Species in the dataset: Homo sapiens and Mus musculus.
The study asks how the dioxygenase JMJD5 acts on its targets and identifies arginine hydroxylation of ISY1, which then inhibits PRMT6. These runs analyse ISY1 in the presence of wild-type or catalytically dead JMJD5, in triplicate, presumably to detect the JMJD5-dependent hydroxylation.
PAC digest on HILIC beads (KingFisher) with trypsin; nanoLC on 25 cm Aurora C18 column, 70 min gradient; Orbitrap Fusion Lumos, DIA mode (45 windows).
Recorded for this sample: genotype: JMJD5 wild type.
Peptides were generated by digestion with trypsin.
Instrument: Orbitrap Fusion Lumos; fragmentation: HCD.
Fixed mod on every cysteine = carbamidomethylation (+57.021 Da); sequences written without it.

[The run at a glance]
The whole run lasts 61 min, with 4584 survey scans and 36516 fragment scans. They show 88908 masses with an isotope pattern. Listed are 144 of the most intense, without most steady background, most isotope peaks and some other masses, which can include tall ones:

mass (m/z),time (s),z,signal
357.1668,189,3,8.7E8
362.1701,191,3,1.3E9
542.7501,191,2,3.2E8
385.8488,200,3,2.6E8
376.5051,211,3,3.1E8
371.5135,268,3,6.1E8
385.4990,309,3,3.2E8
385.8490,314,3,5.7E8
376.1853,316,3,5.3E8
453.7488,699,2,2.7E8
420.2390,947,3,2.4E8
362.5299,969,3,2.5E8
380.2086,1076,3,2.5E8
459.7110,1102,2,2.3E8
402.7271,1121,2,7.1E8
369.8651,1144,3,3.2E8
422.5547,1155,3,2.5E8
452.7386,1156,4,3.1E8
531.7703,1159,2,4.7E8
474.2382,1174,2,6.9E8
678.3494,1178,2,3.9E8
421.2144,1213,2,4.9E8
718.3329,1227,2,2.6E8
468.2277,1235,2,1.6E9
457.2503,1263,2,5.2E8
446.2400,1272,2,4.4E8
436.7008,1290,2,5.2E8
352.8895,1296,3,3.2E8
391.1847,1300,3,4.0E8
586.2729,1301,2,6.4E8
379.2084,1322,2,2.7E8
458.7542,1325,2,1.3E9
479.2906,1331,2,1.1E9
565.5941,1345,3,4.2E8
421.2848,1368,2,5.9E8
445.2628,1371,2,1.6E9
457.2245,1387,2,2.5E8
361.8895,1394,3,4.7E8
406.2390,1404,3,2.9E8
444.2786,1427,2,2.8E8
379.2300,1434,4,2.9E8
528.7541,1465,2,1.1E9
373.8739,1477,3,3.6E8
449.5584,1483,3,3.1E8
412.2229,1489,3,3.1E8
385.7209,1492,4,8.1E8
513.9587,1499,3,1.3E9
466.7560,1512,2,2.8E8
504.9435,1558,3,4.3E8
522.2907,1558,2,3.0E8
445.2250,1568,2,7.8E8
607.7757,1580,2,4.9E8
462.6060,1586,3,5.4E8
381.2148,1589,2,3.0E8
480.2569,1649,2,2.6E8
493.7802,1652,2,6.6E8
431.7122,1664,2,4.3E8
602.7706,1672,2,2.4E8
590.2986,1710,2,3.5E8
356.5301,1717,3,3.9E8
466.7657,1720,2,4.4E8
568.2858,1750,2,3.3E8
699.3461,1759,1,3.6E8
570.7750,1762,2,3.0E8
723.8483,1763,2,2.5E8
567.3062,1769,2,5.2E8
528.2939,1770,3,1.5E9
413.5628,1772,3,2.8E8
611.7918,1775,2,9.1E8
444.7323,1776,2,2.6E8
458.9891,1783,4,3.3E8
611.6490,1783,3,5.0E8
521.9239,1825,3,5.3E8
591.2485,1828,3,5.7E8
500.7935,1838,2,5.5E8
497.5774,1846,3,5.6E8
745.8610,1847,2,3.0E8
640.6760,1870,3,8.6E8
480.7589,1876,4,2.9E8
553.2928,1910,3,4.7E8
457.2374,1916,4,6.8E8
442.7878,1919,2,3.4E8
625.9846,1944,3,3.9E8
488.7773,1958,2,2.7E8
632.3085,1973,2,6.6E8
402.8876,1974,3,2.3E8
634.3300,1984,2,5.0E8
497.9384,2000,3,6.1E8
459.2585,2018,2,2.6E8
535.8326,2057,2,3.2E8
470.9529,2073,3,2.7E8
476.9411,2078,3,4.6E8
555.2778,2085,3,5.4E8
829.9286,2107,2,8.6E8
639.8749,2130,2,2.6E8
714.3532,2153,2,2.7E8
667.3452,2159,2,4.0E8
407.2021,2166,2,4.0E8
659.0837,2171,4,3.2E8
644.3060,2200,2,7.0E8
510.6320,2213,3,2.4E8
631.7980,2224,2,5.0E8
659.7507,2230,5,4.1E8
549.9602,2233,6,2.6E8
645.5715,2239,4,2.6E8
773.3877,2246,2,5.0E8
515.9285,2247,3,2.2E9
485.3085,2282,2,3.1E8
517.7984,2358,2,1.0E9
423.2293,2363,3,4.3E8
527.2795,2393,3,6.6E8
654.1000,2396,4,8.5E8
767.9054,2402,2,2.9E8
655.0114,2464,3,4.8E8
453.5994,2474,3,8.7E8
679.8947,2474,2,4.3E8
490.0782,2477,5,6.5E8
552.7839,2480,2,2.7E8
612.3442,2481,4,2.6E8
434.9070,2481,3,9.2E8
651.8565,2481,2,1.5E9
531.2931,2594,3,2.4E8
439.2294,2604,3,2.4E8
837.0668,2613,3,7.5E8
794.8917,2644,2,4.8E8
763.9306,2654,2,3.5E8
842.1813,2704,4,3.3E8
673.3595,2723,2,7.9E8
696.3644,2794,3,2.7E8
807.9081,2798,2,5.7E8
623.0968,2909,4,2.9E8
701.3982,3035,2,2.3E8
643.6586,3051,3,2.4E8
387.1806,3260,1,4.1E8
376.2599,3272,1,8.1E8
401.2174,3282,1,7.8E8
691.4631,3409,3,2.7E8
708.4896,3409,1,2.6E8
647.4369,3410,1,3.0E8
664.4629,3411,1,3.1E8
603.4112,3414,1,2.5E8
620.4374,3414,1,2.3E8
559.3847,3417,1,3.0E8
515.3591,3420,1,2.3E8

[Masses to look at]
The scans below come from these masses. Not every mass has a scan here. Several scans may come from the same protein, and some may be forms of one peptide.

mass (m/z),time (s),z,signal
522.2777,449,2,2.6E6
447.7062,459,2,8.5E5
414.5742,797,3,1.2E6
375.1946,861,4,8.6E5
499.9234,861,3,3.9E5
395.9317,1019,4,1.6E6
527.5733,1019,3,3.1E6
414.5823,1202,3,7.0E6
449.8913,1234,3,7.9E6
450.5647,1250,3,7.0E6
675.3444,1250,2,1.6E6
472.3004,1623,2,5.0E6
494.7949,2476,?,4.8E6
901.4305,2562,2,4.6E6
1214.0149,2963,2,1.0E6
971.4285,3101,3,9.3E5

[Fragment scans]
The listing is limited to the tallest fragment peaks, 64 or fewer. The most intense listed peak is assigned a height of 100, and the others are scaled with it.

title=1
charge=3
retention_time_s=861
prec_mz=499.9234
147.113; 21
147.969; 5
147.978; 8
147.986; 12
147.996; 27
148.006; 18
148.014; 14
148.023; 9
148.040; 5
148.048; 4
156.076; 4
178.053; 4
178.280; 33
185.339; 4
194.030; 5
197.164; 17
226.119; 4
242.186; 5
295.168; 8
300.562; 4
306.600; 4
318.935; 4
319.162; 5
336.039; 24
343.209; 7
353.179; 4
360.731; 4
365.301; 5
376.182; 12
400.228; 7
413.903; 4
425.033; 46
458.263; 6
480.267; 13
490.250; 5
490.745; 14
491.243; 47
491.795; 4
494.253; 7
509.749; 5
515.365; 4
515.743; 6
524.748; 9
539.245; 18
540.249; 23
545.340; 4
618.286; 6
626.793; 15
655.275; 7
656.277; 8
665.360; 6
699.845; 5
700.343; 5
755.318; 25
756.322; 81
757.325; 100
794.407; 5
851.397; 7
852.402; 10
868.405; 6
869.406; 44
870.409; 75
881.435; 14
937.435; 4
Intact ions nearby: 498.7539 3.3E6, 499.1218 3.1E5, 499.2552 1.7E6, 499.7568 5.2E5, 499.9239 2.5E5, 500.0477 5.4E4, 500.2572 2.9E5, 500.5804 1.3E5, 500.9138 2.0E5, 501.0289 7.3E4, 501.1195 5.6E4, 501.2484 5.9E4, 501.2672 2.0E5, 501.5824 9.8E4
Peak identities: y1 147.113, y6 665.360, y7 794.407, y8 881.435, y9^2 509.749, y12^2 699.845, b3 343.209, b4 480.267, b9^2 524.748, b11^2 626.793, b9-18^2 515.743, b11-17^2 618.286, y12^2 iso1 700.343
Possible identities: {"VSRHHSETNFGVK": "highly likely, 90%"}
Protein: NHS-like protein 2 (NHSL2, Q5HYW2)
Probable co-eluting peptide: KITDYGGDK (2+, m/z 498.75): b2 242.186, y3 319.162, y4 376.182, b4 458.263, y5 539.245, y7 755.318, y8 868.405

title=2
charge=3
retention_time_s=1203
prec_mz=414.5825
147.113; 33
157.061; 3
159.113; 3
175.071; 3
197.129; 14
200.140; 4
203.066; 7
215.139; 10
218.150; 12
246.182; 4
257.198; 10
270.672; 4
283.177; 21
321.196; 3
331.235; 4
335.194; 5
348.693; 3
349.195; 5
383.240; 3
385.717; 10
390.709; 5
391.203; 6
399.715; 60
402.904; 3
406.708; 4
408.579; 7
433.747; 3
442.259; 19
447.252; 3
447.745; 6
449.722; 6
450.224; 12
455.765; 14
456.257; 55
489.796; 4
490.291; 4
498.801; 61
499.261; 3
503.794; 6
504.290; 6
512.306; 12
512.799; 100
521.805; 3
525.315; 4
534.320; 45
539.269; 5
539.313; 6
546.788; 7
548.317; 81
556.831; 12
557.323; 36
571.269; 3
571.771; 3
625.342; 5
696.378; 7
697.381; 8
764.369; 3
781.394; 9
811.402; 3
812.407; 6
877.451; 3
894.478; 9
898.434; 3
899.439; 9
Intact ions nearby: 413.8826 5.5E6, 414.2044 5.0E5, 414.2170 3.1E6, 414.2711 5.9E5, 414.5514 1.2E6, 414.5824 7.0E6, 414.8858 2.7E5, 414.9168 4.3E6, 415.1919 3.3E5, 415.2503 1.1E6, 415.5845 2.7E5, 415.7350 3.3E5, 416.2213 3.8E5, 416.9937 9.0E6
Peak identities: y1 147.113, y2 218.150, y3 331.235, b4^2 270.672, b5^2 335.194, b6^2 399.715, b7^2 456.257, b8^2 512.799, b9^2 548.317, y2-18 200.140, b6-17 781.394, b6-18^2 390.709, b6-17^2 391.203, b7-17 894.478, b7-18^2 447.252, b7-17^2 447.745, b8-18^2 503.794, b8-17^2 504.290, b9-18^2 539.313, p-18^3 408.579
Possible identities: {"QRVREEILAK": "almost certain, 99%"}
Protein: 5'-3' exoribonuclease 2 (XRN2, Q9H0D6)
Probable co-eluting peptide: ELVSDANQHVK (3+, m/z 413.88): y2 246.182, y3 383.240, y5 625.342, y6 696.378, y7 811.402, y8 898.434

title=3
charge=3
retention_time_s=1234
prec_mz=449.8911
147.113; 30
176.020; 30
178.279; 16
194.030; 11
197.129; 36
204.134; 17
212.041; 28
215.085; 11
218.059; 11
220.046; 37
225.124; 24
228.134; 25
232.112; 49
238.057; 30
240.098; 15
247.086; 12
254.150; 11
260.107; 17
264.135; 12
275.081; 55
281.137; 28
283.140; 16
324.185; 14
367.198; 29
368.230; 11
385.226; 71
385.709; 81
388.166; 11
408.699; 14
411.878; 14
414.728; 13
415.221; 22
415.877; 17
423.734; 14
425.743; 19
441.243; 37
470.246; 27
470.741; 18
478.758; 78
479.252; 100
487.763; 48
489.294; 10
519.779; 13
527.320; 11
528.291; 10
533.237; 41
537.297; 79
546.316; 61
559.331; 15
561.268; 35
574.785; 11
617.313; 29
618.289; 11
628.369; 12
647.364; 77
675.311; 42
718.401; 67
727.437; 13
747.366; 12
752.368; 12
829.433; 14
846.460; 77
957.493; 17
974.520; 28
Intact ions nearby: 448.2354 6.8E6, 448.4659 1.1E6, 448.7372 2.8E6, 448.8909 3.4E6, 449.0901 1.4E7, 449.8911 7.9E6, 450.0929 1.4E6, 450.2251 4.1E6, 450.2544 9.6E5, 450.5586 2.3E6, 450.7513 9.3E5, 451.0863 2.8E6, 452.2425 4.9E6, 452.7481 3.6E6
Peak identities: y1 147.113, y3 489.294, y4 546.316, y5 647.364, y5^2 324.185, y6 718.401, y7 846.460, y7^2 423.734, y8 974.520, y8^2 487.763, y9^2 537.297, y10^2 617.313, y10^3 411.878, b3 275.081, y7-17 829.433, y7-18^2 414.728, y7-17^2 415.221, y8-17 957.493, y8-18^2 478.758, y8-17^2 479.252, y9-18^2 528.291, a3 247.086, internal GC 218.059, internal VQ 228.134, internal CV-28 232.112, internal CV 260.107, internal CVQ 388.166
Possible identities: {"GGCVQQATGWRK": "almost certain, 99%"}
Protein: RNA-binding protein 6 (RBM6, P78332)

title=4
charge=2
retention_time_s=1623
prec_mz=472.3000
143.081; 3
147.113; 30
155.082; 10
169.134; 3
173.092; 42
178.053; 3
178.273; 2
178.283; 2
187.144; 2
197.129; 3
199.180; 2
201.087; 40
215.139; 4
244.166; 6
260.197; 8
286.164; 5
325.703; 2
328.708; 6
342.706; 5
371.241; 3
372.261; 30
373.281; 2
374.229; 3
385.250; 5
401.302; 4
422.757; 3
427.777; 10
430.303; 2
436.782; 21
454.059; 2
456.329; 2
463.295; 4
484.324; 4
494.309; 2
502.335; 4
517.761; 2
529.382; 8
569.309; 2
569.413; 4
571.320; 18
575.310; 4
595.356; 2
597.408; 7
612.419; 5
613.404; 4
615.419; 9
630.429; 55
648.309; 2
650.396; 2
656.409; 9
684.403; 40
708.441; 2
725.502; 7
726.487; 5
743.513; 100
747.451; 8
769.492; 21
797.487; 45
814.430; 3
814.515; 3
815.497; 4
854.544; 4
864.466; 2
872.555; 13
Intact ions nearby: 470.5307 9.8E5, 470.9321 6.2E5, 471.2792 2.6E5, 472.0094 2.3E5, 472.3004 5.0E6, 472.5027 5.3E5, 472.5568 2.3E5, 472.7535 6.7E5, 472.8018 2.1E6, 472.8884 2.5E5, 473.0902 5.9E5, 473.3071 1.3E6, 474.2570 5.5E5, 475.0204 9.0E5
Peak identities: y1 147.113, y2 260.197, y3 373.281, y4 529.382, y5 630.429, y6 743.513, y6^2 372.261, y7 872.555, y7^2 436.782, b2 201.087, b5 571.320, b5^2 286.164, b6 684.403, b6^2 342.706, b7 797.487, y5-18 612.419, y5-17 613.404, y6-18 725.502, y6-17 726.487, y7-18 854.544, y7-18^2 427.777, a2 173.092, a6 656.409, a7 769.492, p-18^2 463.295, internal IT-28 187.144, internal IT-18 197.129, internal IT 215.139, internal ITR 371.241, internal ITRL 484.324
Possible identities: {"AEITRLIK": "almost certain, 99%"}
Protein: Probable ATP-dependent RNA helicase DDX46 (DDX46, Q7L014)

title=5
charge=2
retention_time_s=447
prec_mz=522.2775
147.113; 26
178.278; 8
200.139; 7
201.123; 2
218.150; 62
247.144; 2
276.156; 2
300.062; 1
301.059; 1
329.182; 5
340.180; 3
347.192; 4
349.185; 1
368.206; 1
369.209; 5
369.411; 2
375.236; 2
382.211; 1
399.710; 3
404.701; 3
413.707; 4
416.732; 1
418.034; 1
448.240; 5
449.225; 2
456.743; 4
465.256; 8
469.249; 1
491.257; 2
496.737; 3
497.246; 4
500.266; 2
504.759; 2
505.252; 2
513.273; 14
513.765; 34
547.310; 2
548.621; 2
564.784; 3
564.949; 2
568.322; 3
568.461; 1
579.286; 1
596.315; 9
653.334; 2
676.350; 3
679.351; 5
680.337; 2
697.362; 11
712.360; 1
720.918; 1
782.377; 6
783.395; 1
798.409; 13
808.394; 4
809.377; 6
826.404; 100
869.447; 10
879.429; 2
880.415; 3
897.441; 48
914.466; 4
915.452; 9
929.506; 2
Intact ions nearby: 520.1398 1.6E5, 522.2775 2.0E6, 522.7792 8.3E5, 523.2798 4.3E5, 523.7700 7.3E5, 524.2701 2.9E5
Peak identities: y1 147.113, y2 218.150, y3 347.192, y4 448.240, y5 547.310, y6 676.350, y7^2 416.732, y8 929.506, y8^2 465.256, b3 368.206, b4 497.246, b5 596.315, b6 697.362, b6^2 349.185, b7 826.404, b7^2 413.707, b8 897.441, b8^2 449.225, y2-18 200.139, y2-17 201.123, y3-18 329.182, y8-17^2 456.743, b5-17 579.286, b6-18 679.351, b6-17 680.337, b6-18^2 340.180, b7-18 808.394, b7-17 809.377, b7-18^2 404.701, b8-18 879.429, b8-17 880.415, a4 469.249, a5 568.322, a7 798.409, a8 869.447, p-18^2 513.273, p-17^2 513.765, internal PREVTE 712.360
Possible identities: {"NPREVTEAK": "almost certain, 99%"}
Protein: RNA-binding protein 6 (RBM6, P78332)

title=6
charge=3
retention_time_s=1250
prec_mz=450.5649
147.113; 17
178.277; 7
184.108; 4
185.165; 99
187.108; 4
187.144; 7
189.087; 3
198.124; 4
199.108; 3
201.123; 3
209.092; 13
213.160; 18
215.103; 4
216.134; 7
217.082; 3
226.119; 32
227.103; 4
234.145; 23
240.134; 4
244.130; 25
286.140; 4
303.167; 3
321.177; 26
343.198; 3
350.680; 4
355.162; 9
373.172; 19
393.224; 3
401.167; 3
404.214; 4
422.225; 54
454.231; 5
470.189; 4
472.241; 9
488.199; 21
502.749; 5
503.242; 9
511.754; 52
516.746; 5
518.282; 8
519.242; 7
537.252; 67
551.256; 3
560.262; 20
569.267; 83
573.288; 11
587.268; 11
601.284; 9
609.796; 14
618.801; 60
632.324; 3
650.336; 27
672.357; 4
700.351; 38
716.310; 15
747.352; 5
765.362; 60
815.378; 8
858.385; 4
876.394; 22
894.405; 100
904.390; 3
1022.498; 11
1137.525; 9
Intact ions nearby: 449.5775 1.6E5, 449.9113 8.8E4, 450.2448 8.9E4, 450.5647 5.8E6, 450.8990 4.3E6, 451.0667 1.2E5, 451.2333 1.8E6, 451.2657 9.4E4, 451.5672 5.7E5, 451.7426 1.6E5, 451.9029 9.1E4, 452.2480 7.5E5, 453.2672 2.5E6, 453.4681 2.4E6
Peak identities: y1 147.113, y2 234.145, y3 321.177, y4 422.225, y5 537.252, y6 650.336, y7 765.362, y8 894.405, y9 1022.498, y9^2 511.754, y10 1137.525, y10^2 569.267, y11^2 618.801, b2 213.160, b6 700.351, b6^2 350.680, y2-18 216.134, y3-18 303.167, y4-18 404.214, y5-18 519.242, y6-18 632.324, y7-18 747.352, y8-18 876.394, y9-18^2 502.749, y9-17^2 503.242, y10-18^2 560.262, y11-18^2 609.796, a2 185.165, a6 672.357, internal VD-28 187.108, internal TS 189.087, internal VD 215.103, internal DT 217.082, internal DK 244.130, internal VDK 343.198, internal DKE-18 355.162, internal DKE 373.172, internal VDKE 472.241, internal DKED 488.199
Possible identities: {"LVDKEDIDTSSK": "almost certain, 99%"}
Protein: RNA-binding protein 6 (RBM6, P78332)

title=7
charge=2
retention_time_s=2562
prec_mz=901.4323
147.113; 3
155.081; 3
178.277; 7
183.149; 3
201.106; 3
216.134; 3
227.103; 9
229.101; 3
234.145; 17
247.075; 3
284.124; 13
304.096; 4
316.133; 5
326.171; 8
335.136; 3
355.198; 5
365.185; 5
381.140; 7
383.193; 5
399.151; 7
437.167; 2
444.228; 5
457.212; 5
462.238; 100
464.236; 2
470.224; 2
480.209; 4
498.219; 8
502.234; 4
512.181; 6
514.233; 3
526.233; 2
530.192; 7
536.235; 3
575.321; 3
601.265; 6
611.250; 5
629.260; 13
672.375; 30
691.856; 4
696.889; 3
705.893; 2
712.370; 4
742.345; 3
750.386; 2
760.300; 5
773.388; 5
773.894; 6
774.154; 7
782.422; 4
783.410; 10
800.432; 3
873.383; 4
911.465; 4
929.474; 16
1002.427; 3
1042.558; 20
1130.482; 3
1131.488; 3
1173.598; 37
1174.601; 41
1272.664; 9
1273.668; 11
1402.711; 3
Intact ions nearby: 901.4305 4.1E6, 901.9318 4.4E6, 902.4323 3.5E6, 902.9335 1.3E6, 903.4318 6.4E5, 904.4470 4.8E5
Peak identities: y1 147.113, y2 234.145, y3 365.185, y4 462.238, y5 575.321, y6 672.375, y7 800.432, y8 929.474, y9 1042.558, y10 1173.598, y11 1272.664, b2 247.075, b3 304.096, b5 530.192, b6 629.260, b7 760.300, b8 873.383, b9 1002.427, b10 1130.482, y2-18 216.134, y4-18 444.228, y7-18 782.422, y7-17 783.410, y8-18 911.465, b5-18 512.181, b6-18 611.250, a6 601.265, internal GP 155.081, internal PM-28 201.106, internal PE 227.103, internal PM 229.101, internal GPE 284.124, internal PMS 316.133, internal PEV 326.171, internal GPEV 383.193, internal DGPE 399.151, internal PEVM 457.212, internal MIEQ 502.234, b10 iso1 1131.488, y10 iso1 1174.601, y11 iso1 1273.668
Possible identities: {"MDGPEVMIEQPIPMSK": "almost certain, 99%"}
Protein: Rho GTPase-activating protein SYDE2 (SYDE2, Q5VT97)

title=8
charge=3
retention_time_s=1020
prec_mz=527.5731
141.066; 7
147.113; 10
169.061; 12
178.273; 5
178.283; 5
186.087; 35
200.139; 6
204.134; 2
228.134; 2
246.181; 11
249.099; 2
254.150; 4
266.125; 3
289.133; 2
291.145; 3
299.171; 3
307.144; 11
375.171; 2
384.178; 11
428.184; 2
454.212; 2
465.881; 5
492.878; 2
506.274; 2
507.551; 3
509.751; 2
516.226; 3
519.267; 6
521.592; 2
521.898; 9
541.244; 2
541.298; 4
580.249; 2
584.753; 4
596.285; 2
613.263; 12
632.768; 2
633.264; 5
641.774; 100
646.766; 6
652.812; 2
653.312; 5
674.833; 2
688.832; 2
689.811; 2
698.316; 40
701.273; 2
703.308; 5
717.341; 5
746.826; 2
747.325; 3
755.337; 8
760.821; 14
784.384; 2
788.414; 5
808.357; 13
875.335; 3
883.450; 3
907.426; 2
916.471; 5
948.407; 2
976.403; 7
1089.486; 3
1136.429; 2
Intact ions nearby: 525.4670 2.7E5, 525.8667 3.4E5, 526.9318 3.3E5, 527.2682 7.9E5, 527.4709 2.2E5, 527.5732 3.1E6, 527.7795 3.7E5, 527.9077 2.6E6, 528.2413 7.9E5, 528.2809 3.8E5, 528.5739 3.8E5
Peak identities: y1 147.113, y2 307.144, y3 454.212, y4 541.244, y5 701.273, y7 875.335, y8^2 516.226, y9^2 584.753, y10^2 613.263, y11^2 641.774, y11^3 428.184, y12^2 698.316, y12^3 465.881, y13^2 755.337, b2 186.087, b3 299.171, y2-18 289.133, y11-18^2 632.768, y11-17^2 633.264, y13-17^2 746.826, b2-17 169.061, p-17^3 521.898, internal NI-28 200.139, internal NI 228.134, y13-17^2 iso1 747.325
Possible identities: {"ANIGGHRSSCSFCK": "almost certain, 99%"}
Protein: RNA-binding protein 6 (RBM6, P78332)
Probable co-eluting peptide: HQNAELDVK (2+, m/z 527.27): y2 246.181, b2 266.125, b5 580.249, y7 788.414, b7 808.357, b8 907.426, y8 916.471

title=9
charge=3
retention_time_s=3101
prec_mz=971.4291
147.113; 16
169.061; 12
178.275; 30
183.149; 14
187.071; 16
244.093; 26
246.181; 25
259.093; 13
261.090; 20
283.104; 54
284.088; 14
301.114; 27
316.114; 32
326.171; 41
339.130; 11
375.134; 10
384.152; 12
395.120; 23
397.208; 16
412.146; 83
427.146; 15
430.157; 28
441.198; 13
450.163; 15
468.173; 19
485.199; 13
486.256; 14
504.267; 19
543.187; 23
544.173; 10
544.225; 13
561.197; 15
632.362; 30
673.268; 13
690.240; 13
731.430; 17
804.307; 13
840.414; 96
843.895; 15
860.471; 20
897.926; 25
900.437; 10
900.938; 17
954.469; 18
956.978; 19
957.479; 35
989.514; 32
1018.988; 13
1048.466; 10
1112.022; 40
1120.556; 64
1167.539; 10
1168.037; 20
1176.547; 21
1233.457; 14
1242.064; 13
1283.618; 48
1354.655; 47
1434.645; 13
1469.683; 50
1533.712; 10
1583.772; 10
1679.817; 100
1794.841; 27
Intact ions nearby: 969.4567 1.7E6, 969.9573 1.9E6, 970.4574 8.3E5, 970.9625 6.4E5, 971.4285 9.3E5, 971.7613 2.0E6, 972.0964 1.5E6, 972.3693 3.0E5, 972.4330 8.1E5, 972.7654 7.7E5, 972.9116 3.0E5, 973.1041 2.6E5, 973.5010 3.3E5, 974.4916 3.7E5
Peak identities: y1 147.113, y2 246.181, y4 504.267, y5 632.362, y6 731.430, y7 860.471, y8 989.514, y9 1120.556, y10 1283.618, y11 1354.655, y12 1469.683, y14 1679.817, y14^2 840.414, y15 1794.841, y15^2 897.926, y16^2 954.469, y17^2 1018.988, y19^2 1112.022, y20^2 1176.547, y21^2 1242.064, b2 187.071, b3 301.114, b4 430.157, b5 561.197, b6 690.240, b11 1233.457, y4-18 486.256, y20-18^2 1167.539, y20-17^2 1168.037, b2-18 169.061, b3-18 283.104, b3-17 284.088, b4-18 412.146, b5-18 543.187, b5-17 544.173, internal NE 244.093, internal EE 259.093, internal EM 261.090, internal EGE 316.114, internal LDP 326.171, internal NEM 375.134, internal PLDA 397.208, internal DPLD 441.198
Possible identities: {"EGNEMEGEELDPLDAYMEEVKEEVK": "almost certain, 99%"}
Protein: Probable ATP-dependent RNA helicase DDX46 (DDX46, Q7L014)

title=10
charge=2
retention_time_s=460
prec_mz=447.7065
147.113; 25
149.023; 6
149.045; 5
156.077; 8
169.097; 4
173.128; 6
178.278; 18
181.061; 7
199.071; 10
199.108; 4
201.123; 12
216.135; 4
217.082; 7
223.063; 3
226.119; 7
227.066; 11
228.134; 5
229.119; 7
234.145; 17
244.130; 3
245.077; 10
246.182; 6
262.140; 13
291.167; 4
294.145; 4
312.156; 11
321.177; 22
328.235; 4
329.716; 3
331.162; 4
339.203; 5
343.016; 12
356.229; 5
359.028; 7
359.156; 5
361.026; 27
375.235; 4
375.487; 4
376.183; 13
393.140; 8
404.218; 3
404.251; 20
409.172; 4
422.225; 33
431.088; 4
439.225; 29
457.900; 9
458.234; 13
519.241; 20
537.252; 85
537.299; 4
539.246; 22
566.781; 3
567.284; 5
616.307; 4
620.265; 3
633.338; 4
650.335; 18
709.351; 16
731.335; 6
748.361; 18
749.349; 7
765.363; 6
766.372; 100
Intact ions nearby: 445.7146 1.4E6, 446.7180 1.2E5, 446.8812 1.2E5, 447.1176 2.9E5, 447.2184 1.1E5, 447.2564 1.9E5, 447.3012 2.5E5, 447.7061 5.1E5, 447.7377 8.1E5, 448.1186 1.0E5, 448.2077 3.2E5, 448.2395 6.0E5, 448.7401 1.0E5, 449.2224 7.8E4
Relative to scan 6, this peptide measures about 455.27 Da lighter. Shared peaks include that scan's y1, y2, y3, y4, y5, y6 and y7. Moved by the same mass: that scan's b6 to 245.077 (b2 here).
Peak identities: y1 147.113, y2 234.145, y3 321.177, y4 422.225, y5 537.252, y6 650.335, y7 765.363, b2 245.077, y2-18 216.135, y4-18 404.218, y5-18 519.241, b2-18 227.066, a2 217.082
Possible identities: {"EDIDTSSK": "almost certain, 99%"}
Protein: RNA-binding protein 6 (RBM6, P78332)

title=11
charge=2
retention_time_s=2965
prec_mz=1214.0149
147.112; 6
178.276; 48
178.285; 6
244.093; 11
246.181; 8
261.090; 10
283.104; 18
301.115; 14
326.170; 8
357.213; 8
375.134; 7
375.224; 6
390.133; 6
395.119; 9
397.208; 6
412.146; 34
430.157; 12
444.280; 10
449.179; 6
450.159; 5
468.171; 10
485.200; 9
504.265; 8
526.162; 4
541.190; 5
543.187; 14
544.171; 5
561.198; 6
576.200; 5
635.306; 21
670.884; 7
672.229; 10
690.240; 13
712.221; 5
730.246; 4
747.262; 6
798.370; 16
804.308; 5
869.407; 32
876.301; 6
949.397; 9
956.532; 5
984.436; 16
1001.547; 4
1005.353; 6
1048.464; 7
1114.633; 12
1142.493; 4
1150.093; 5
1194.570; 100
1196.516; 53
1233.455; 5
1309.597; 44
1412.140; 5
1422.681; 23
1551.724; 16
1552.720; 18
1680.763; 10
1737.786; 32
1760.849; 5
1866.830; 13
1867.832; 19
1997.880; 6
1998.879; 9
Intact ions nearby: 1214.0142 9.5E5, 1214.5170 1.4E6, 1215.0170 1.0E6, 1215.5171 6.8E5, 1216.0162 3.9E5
Relative to scan 9, the neutral mass is about 485.25 Da lighter. Shared peaks include that scan's b3, b4, b5, b6, b11, y1, y2 and y4. Shifted by that mass: that scan's y7 to 375.224 (y3 here), y9 to 635.306 (y5 here), y10 to 798.370 (y6 here), y11 to 869.407 (y7 here), y12 to 984.436 (y8 here).
Peak identities: y1 147.112, y2 246.181, y3 375.224, y4 504.265, y5 635.306, y6 798.370, y7 869.407, y8 984.436, y10 1194.570, y11 1309.597, y12 1422.681, y13 1551.724, y14 1680.763, y15 1737.786, y16 1866.830, y17 1997.880, b3 301.115, b4 430.157, b5 561.198, b6 690.240, b7 747.262, b8 876.301, b9 1005.353, b11 1233.455, y3-18 357.213, b3-18 283.104, b4-18 412.146, b5-18 543.187, b5-17 544.171, b6-18 672.229, internal NE 244.093, internal EM 261.090, internal LDP 326.170, internal NEM 375.134, internal EME 390.133, internal PLDA 397.208, y13 iso1 1552.720, y16 iso1 1867.832, y17 iso1 1998.879
Possible identities: {"EGNEMEGEELDPLDAYMEEVK": "almost certain, 99%"}
Protein: Probable ATP-dependent RNA helicase DDX46 (DDX46, Q7L014)

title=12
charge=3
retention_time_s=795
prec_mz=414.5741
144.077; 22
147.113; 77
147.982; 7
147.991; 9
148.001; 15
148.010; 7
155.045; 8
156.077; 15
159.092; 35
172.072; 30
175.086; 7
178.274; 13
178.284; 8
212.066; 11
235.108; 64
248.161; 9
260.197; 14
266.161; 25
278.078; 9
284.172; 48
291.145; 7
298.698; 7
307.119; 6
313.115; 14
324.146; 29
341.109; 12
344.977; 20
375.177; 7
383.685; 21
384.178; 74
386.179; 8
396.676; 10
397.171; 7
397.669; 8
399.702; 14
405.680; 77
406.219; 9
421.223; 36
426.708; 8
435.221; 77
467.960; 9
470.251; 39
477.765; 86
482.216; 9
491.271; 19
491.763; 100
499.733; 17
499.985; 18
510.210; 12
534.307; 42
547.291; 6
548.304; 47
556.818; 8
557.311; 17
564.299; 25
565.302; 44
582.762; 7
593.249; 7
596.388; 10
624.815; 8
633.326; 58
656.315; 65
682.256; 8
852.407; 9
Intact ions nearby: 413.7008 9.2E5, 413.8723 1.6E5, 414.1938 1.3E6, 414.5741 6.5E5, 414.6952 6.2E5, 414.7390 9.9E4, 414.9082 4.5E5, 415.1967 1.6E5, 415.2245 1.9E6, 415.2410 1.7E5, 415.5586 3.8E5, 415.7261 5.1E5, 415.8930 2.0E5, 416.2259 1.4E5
Peak identities: y1 147.113, y2 260.197, b3 386.179, b6^2 399.702, b7^2 435.221, b8^2 491.763, b9^2 548.304, b7-17 852.407, b7-17^2 426.708
Possible identities: {"NRDRQQAILK": "almost certain, 98%"}
Protein: Coiled-coil domain-containing protein 66 (CCDC66, A2RUB6)

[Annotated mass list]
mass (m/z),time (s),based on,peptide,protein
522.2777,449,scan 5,NPREVTEAK,RBM6
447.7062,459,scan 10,EDIDTSSK,RBM6
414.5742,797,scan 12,NRDRQQAILK,CCDC66
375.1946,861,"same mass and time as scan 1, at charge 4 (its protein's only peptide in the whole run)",VSRHHSETNFGVK,NHSL2 (rests on one peptide)
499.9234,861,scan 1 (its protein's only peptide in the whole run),VSRHHSETNFGVK,NHSL2 (rests on one peptide)
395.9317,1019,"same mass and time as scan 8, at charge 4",ANIGGHRSSCSFCK,RBM6
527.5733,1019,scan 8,ANIGGHRSSCSFCK,RBM6
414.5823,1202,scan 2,QRVREEILAK,XRN2
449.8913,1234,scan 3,GGCVQQATGWRK,RBM6
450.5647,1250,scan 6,LVDKEDIDTSSK,RBM6
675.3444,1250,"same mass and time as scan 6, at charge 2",LVDKEDIDTSSK,RBM6
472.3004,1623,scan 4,AEITRLIK,DDX46
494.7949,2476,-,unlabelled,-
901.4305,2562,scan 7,MDGPEVMIEQPIPMSK,SYDE2
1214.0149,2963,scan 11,EGNEMEGEELDPLDAYMEEVK,DDX46
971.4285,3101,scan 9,EGNEMEGEELDPLDAYMEEVKEEVK,DDX46

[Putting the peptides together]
- Scans 3, 5, 6, 8 and 10: 5 peptides of RNA-binding protein 6 (RBM6, P78332). These scans cover residues 547-569 and 1043-1066 of its 1123 residues.
- Scans 4, 9 and 11: 3 peptides of Probable ATP-dependent RNA helicase DDX46 (DDX46, Q7L014). These scans cover residues 216-240 and 1003-1010 of its 1031 residues.